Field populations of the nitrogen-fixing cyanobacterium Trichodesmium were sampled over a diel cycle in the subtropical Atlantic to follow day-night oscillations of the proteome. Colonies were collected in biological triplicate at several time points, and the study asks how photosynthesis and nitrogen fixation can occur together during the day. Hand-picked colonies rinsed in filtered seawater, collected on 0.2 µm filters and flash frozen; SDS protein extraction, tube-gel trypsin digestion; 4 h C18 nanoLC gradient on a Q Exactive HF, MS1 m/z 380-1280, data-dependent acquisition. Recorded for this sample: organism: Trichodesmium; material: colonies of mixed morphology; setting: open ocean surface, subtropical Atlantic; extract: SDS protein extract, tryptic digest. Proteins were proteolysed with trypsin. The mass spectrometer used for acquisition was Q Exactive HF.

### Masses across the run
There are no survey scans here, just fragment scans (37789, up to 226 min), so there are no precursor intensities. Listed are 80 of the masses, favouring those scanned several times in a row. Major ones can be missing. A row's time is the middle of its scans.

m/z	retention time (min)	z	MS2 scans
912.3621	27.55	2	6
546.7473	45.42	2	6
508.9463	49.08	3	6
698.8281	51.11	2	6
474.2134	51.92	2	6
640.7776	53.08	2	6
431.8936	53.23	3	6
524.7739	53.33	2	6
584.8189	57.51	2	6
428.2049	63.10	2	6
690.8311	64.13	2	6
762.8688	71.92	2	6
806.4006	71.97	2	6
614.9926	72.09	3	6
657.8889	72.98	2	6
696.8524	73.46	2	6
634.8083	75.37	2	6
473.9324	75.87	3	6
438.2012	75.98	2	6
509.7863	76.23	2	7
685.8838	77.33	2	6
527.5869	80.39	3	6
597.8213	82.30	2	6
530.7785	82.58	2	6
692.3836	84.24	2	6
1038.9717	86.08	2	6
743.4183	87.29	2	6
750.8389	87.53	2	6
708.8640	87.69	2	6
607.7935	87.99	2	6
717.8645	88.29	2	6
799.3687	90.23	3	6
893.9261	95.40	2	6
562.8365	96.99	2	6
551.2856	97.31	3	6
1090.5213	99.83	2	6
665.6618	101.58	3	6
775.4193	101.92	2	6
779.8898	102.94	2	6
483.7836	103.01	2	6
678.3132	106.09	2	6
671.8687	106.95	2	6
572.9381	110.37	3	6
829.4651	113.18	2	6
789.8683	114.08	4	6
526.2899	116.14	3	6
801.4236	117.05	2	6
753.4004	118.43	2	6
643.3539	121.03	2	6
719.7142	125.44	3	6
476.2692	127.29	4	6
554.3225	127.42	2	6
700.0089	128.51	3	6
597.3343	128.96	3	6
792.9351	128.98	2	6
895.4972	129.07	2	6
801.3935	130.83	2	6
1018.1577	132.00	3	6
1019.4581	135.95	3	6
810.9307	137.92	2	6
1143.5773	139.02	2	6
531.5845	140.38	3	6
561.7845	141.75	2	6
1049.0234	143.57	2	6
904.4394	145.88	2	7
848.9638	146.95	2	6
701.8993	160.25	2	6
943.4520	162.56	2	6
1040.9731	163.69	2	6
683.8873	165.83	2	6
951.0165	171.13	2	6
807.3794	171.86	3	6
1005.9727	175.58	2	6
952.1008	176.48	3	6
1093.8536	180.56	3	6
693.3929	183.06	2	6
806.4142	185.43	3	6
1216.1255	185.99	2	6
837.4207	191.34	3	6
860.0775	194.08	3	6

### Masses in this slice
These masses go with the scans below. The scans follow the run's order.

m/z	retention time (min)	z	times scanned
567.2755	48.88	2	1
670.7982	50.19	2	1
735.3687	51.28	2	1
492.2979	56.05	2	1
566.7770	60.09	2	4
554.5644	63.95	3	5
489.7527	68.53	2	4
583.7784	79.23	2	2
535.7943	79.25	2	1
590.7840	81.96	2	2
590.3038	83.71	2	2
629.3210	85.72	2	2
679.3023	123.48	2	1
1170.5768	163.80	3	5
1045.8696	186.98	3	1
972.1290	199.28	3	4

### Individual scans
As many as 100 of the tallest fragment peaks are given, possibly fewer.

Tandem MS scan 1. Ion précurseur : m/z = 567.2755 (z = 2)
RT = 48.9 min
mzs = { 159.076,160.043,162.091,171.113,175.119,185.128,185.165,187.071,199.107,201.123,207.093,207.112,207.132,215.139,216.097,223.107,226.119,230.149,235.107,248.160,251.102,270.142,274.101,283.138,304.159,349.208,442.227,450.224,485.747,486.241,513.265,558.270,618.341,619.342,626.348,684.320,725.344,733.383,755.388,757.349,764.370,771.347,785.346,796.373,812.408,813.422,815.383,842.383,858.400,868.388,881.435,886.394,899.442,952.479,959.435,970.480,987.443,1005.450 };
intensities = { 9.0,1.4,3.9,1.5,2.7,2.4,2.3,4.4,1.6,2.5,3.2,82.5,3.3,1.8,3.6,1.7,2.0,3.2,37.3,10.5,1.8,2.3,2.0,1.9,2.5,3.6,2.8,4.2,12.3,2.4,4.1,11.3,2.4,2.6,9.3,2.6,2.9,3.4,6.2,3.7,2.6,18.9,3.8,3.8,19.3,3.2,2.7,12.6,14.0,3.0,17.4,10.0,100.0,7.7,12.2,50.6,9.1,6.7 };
Best match: no reliable match

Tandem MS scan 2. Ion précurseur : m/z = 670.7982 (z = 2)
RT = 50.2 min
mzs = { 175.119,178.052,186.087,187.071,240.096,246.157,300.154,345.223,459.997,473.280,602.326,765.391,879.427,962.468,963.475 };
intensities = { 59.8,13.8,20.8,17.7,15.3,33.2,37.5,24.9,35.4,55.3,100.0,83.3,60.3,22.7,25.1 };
Best match: GAGEM[+15.9949]NYEQVAR [99%]
Labelled peaks:
mz,ion
175.119,y1
186.087,b3
187.071,internal GE
246.157,y2
345.223,y3
473.280,y4
602.326,y5
765.391,y6
879.427,y7
962.468,y8-CH4SO
963.475,y8-CH4SO iso1

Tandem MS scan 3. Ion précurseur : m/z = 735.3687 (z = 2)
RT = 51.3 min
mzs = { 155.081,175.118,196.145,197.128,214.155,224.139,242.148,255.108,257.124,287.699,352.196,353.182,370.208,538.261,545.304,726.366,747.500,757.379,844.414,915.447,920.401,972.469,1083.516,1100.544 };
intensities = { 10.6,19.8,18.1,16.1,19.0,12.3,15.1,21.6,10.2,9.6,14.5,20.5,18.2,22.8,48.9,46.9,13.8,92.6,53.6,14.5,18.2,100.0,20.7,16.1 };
Best match: QLQQGASPDAEAVR [99%]
Labelled peaks:
mz,ion
175.118,y1
214.155,a2
224.139,b2-H2O
242.148,b2
257.124,internal QQ
352.196,b3-H2O
353.182,b3-NH3
370.208,b3
538.261,b5-NH3
545.304,y5
726.366,p-H2O 2+
757.379,y7
844.414,y8
915.447,y9
972.469,y10
1083.516,y11-NH3
1100.544,y11

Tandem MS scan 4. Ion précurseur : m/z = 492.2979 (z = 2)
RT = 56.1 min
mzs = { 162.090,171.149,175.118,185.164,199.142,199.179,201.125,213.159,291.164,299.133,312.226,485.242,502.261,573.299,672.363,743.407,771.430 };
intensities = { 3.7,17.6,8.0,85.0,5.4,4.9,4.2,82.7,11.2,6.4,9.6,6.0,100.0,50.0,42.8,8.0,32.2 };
Best match: VLVVAPNSGK [99%]
Labelled peaks:
mz,ion
171.149,internal VV-CO
185.164,a2
199.142,internal VV
213.159,b2
291.164,y3
299.133,internal PNS
312.226,b3
502.261,y5
573.299,y6
672.363,y7
771.430,y8

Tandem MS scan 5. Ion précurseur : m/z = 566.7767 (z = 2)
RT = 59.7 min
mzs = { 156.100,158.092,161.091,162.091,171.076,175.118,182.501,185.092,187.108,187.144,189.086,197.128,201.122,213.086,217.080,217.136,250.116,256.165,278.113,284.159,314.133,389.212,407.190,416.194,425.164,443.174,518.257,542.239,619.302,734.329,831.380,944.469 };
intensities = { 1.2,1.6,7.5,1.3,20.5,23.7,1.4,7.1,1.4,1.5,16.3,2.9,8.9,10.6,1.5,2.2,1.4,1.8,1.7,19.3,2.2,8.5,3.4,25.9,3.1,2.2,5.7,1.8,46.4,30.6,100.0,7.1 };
Best match: STLPDTEVDR [99%]
Labelled peaks:
mz,ion
158.092,y1-NH3
161.091,a2
171.076,b2-H2O
175.118,y1
185.092,internal PD-CO
189.086,b2
213.086,internal PD
217.080,internal DT
284.159,b3-H2O
314.133,internal PDT
389.212,y3
407.190,y7-H2O 2+
416.194,y7 2+
443.174,internal PDTE
518.257,y4
619.302,y5
734.329,y6
831.380,y7
944.469,y8

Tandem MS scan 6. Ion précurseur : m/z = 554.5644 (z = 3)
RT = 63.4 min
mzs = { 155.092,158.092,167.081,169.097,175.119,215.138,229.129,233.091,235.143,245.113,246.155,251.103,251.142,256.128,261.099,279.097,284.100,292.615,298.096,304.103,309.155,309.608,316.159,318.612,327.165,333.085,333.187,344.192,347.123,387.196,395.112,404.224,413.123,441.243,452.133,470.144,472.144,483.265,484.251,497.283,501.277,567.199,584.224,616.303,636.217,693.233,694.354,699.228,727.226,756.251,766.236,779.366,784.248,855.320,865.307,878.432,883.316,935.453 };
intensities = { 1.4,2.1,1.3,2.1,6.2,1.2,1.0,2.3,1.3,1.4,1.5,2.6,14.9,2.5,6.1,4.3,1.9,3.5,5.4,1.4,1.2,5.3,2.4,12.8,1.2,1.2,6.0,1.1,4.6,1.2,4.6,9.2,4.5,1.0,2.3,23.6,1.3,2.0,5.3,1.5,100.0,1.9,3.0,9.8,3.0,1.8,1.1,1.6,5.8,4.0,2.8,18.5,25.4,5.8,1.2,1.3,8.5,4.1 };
Best match: HC[+57.0215]DGPC[+57.0215]GVYDPASAR [99%]
Labelled peaks:
mz,ion
158.092,y1-NH3
169.097,internal PA
175.119,y1
229.129,y2-NH3
246.155,y2
251.103,internal YD-CO
251.142,y5 2+
256.128,internal PAS
279.097,internal YD
284.100,b5 2+
298.096,b2
316.159,y3-NH3
327.165,internal PASA
333.085,internal C[+57.0215]DG
333.187,y3
387.196,y4-NH3
395.112,b3-H2O
404.224,y4
413.123,b3
452.133,b4-H2O
470.144,b4
483.265,y5-H2O
484.251,y5-NH3
501.277,y5
567.199,b5
616.303,y6
699.228,a6
727.226,b6
756.251,a7
766.236,b7-H2O
779.366,y7
784.248,b7
855.320,a8
865.307,b8-H2O
878.432,y8
883.316,b8
935.453,y9

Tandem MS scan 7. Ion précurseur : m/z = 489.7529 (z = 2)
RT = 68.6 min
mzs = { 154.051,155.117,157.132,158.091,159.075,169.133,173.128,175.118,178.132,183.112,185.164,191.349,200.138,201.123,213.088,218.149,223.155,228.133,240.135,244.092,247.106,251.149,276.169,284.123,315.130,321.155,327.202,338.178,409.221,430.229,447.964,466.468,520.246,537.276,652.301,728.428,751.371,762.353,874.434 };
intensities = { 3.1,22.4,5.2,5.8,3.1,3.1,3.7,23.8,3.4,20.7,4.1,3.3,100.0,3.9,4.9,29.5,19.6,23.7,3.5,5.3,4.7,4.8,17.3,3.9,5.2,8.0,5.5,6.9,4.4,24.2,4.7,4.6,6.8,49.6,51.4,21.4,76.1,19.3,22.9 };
Best match: NLVDQAYR [99%]
Labelled peaks:
mz,ion
158.091,y1-NH3
175.118,y1
200.138,a2
228.133,b2
244.092,internal DQ
315.130,internal DQA
321.155,y2-NH3
327.202,b3
338.178,y2
409.221,y3
520.246,y4-NH3
537.276,y4
652.301,y5
751.371,y6

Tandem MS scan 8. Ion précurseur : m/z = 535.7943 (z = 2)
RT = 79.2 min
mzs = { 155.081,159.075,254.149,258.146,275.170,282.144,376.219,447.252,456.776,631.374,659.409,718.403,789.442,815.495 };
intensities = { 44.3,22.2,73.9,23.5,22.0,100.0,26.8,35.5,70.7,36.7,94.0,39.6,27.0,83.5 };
Best match: [-17.0265]-QAVASAIATQK [99%]
Labelled peaks:
mz,ion
155.081,a2
159.075,internal AS
254.149,a3
258.146,y2-NH3
275.170,y2
282.144,b3
376.219,y3
447.252,y4
631.374,y6
718.403,y7
789.442,y8

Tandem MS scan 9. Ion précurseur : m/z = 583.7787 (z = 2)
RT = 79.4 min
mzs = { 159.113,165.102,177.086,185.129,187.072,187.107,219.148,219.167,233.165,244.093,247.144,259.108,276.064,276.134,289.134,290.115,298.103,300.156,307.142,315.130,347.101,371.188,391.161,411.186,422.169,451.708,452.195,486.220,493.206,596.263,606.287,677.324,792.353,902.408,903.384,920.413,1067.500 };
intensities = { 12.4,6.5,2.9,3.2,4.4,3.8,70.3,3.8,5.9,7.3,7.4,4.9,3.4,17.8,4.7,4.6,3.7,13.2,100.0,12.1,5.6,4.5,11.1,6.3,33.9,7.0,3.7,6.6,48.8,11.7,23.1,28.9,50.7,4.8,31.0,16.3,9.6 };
Best match: VFQDALADC[+57.0215]K [99%]
Labelled peaks:
mz,ion
185.129,internal AL
187.072,internal DA
219.148,a2
244.093,internal QD
247.144,b2
276.064,internal DC[+57.0215]
276.134,internal FQ
289.134,y2-H2O
290.115,y2-NH3
300.156,internal DAL
307.142,y2
315.130,internal QDA
347.101,internal ADC[+57.0215]
371.188,internal DALA
391.161,internal FQD
422.169,y3
451.708,y8-H2O 2+
452.195,y8-NH3 2+
493.206,y4
606.287,y5
677.324,y6
792.353,y7
902.408,y8-H2O
903.384,y8-NH3
920.413,y8
1067.500,y9

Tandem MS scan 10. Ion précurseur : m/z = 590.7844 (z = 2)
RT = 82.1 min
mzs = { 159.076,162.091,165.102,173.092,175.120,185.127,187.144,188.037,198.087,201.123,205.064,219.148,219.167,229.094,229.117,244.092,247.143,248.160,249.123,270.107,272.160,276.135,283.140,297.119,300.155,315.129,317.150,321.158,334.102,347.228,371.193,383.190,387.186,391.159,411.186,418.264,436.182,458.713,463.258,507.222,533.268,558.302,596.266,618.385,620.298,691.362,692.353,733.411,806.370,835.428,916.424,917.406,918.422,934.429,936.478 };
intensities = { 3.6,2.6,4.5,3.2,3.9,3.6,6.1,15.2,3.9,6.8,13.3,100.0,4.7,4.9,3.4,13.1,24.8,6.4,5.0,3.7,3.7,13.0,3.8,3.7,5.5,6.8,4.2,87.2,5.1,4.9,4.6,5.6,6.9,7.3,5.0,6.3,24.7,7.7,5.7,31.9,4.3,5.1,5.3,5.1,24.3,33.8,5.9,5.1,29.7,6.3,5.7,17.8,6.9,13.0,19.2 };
Against scan 9, this peptide measures about 14.01 Da heavier. Recurring here: that scan's b2. Shifted by that mass: that scan's y2 to 321.158, y3 to 436.182, y4 to 507.222, y5 to 620.298, y7 to 806.370.
Best match: VFQDALADC[+71.0371]K [75%]
Labelled peaks:
mz,ion
185.127,internal AL
219.148,a2
244.092,internal QD
247.143,b2
276.135,internal FQ
300.155,internal DAL
315.129,internal QDA
321.158,y2
371.193,internal DALA
391.159,internal FQD
436.182,y3
458.713,y8-H2O 2+
507.222,y4
620.298,y5
806.370,y7
916.424,y8-H2O
917.406,y8-NH3
934.429,y8

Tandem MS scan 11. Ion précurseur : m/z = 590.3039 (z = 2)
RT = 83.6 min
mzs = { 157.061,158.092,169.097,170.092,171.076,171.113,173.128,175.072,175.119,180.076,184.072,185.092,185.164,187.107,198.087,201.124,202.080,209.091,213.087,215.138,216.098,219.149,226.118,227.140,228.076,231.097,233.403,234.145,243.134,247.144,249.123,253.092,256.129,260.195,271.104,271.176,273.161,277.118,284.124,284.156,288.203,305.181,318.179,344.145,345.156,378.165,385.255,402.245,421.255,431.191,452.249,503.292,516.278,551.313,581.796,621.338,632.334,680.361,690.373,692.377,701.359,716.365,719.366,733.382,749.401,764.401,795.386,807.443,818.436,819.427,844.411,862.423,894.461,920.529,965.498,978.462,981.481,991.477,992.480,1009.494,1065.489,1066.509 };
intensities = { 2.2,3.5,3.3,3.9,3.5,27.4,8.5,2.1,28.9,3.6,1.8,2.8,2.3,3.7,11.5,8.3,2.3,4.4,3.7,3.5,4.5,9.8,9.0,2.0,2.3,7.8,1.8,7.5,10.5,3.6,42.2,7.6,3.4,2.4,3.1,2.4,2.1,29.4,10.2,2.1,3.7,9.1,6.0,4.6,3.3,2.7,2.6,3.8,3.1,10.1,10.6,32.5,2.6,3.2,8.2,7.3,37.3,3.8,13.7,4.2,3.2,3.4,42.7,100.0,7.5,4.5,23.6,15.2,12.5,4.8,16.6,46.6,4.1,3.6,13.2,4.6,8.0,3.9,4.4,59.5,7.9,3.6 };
Best match: not identified

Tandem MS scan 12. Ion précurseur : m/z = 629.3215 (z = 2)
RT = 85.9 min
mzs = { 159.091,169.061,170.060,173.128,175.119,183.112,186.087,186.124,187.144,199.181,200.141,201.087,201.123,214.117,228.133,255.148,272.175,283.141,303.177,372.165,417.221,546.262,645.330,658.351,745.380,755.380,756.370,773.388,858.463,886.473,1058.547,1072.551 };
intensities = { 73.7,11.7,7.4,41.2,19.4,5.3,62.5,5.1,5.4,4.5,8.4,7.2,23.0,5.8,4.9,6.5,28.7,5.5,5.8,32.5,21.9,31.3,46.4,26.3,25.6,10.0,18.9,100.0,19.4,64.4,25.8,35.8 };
Best match: GQWIQVQ[+0.9840]NQR [95%]; alternatively GQWIQVQN[+0.9840]QR [5%]
Too few site-determining ions to place the modification firmly.
Labelled peaks, taking the likeliest candidate:
mz,ion
159.091,W immonium
169.061,b2-NH3
175.119,y1
186.087,b2
200.141,internal QV-CO
228.133,internal QV
303.177,y2
372.165,b3
417.221,y3
546.262,y4
645.330,y5
773.388,y6
886.473,y7
1072.551,y8

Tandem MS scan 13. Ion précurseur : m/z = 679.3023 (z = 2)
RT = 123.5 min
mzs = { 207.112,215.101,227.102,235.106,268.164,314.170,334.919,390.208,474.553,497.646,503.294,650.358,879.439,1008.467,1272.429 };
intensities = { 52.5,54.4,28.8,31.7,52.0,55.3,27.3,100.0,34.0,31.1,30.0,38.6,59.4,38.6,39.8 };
Best match: DSFENDFIASGR [90%]
Labelled peaks:
mz,ion
390.208,y4
503.294,y5
650.358,y6
879.439,y8
1008.467,y9

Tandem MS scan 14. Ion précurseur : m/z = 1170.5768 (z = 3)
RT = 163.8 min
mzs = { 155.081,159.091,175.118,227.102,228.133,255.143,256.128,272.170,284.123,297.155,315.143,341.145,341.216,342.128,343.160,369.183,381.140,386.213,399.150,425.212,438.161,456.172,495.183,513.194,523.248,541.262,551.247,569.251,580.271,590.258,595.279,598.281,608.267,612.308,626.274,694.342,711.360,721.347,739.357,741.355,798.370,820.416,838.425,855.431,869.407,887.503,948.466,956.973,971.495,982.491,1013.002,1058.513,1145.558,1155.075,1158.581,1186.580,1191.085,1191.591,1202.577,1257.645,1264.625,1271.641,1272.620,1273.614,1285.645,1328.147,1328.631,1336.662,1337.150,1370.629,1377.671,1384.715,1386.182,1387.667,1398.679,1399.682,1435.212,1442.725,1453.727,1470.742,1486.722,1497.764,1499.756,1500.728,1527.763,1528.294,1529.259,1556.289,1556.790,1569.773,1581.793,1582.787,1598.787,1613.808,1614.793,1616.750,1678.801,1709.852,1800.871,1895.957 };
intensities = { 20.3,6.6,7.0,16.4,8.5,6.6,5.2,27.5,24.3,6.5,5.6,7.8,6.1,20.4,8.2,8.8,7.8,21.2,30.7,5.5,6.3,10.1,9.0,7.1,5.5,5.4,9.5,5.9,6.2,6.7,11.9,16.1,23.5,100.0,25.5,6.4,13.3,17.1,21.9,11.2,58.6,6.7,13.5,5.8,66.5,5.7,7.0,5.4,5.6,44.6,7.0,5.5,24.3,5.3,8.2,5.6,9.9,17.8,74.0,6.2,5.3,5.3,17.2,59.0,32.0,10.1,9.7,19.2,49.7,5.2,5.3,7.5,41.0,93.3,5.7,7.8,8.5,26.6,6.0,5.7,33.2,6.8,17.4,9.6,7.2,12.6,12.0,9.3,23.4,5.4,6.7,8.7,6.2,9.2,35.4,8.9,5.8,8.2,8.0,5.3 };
Best match: GPDDGGLIVQYKPAK[+27.9949]QWQINAGYLAGEPENPR [35%]; alternatively GPDDGGLIVQYK[+27.9949]PAKQWQINAGYLAGEPENPR [5%]
Too few site-determining ions to place the modification firmly.
Labelled peaks, taking the likeliest candidate:
mz,ion
155.081,b2
159.091,W immonium
175.118,y1
227.102,internal EP
228.133,internal VQ
255.143,y2-NH3
272.170,y2
284.123,internal GEP
315.143,internal QW
341.145,internal PEN
341.216,internal IVQ
343.160,internal DGGL
369.183,y3-NH3
386.213,y3
595.279,y5-NH3
612.308,y5
741.355,y6
798.370,y7
869.407,y8
982.491,y9
1145.558,y10
1202.577,y11
1264.625,b23 2+
1273.614,y12
1370.629,y13-NH3
1387.667,y13
1497.764,y26-NH3 2+
1500.728,y14

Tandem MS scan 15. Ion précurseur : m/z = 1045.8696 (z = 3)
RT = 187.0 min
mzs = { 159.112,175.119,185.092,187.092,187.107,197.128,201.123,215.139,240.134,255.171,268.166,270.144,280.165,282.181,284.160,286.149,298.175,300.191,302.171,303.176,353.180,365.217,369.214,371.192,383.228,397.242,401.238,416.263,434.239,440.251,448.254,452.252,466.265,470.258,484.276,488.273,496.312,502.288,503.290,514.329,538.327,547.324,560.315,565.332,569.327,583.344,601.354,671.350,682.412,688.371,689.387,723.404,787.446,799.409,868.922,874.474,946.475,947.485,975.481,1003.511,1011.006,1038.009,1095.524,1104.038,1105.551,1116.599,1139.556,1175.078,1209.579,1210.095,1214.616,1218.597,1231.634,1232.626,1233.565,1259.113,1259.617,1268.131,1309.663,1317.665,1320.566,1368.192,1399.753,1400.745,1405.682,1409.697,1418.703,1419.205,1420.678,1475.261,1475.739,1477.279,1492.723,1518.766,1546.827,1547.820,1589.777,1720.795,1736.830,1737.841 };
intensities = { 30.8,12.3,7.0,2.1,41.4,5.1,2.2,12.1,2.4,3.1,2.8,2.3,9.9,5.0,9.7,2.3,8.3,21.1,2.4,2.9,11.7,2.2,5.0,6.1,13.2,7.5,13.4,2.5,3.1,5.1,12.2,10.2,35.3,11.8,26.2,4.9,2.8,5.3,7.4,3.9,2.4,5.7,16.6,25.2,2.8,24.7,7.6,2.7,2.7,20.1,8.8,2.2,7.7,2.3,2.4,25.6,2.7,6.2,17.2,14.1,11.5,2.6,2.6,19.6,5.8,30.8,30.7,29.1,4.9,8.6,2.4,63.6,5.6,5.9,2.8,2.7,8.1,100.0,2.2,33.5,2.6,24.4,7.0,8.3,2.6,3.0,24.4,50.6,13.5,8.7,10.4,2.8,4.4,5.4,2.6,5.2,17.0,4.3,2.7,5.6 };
Best match: SVLSTTVASADLAGRFPSGSDLESVQGSLQR [85%]
Labelled peaks:
mz,ion
159.112,a2
175.119,y1
187.107,b2
282.181,b3-H2O
284.160,internal LST-H2O
286.149,y2-NH3
300.191,b3
302.171,internal LST
303.176,y2
369.214,b4-H2O
371.192,internal ADLA
401.238,internal VLST
416.263,y3
470.258,b5-H2O
488.273,b5
503.290,y4
560.315,y5
671.350,y6-NH3
688.371,y6
787.446,y7
874.474,y8
1003.511,y9
1116.599,y10
1175.078,b24 2+
1214.616,y11-NH3
1231.634,y11
1409.697,y28-H2O 2+
1418.703,y28 2+
1419.205,y28 2+ iso1
1475.261,y29 2+

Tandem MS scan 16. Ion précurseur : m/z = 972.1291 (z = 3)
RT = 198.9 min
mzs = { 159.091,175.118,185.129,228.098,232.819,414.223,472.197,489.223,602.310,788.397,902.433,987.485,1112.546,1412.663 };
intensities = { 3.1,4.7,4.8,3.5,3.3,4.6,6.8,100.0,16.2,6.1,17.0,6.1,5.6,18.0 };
Best match: EGVKN[+0.9840]FDPVYLFDEGSTINWIPC[+57.0215]GR [85%]
Labelled peaks:
mz,ion
159.091,W immonium
175.118,y1
472.197,y4-NH3
489.223,y4
602.310,y5
788.397,y6
902.433,y7
987.485,b9

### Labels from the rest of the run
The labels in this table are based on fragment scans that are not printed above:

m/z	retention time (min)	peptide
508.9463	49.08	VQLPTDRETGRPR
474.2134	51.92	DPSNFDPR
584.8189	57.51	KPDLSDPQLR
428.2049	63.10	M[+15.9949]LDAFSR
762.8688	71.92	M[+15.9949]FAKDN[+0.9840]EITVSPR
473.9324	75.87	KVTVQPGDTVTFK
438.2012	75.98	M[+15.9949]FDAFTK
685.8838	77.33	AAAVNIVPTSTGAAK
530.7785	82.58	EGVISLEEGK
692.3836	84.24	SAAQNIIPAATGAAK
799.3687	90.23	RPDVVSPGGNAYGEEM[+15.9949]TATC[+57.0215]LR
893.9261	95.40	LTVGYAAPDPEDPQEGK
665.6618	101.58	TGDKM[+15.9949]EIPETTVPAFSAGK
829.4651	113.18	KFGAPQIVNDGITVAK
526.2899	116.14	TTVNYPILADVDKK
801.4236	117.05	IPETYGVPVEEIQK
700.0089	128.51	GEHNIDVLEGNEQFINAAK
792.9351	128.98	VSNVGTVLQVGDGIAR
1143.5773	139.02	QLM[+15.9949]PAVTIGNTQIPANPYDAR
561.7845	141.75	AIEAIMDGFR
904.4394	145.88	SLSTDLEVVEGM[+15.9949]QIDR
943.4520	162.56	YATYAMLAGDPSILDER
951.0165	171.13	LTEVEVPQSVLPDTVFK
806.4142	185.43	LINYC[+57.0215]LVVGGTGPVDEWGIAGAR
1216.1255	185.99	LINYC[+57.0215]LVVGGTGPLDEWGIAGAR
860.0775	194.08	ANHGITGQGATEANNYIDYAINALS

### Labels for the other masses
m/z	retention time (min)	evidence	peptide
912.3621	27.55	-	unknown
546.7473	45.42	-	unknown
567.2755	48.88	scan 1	unknown
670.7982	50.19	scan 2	GAGEM[+15.9949]NYEQVAR
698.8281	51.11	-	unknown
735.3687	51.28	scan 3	QLQQGASPDAEAVR
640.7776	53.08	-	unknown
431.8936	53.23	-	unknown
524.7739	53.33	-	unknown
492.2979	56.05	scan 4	VLVVAPNSGK
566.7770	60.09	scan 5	STLPDTEVDR
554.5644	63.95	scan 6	HC[+57.0215]DGPC[+57.0215]GVYDPASAR
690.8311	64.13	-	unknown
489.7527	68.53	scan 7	NLVDQAYR
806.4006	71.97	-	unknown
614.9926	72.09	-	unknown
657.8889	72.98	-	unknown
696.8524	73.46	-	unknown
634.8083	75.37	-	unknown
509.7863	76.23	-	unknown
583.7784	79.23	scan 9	VFQDALADC[+57.0215]K
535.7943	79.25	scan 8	[-17.0265]-QAVASAIATQK
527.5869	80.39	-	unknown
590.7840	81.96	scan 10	VFQDALADC[+71.0371]K (uncertain)
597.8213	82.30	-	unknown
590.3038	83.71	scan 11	unknown
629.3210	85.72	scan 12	GQWIQVQ[+0.9840]NQR (site uncertain)
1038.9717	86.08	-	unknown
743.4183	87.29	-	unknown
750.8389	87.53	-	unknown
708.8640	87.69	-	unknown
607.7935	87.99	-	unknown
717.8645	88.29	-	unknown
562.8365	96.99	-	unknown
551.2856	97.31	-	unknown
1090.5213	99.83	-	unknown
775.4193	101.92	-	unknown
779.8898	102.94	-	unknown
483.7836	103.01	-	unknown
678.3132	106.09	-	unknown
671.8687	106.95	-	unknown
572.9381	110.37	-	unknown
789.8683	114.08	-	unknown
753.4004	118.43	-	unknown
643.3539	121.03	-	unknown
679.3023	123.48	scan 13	DSFENDFIASGR
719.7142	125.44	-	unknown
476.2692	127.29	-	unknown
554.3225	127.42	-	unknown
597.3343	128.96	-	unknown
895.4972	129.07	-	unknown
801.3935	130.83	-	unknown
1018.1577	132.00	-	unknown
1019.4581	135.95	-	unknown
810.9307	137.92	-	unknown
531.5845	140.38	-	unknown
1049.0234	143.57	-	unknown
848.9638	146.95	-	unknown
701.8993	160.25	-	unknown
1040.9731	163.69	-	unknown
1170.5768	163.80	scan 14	GPDDGGLIVQYKPAK[+27.9949]QWQINAGYLAGEPENPR (only a guess)
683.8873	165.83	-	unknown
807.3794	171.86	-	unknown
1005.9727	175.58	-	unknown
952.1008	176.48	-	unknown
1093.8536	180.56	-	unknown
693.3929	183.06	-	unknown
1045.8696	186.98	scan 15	SVLSTTVASADLAGRFPSGSDLESVQGSLQR
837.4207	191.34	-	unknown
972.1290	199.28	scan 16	EGVKN[+0.9840]FDPVYLFDEGSTINWIPC[+57.0215]GR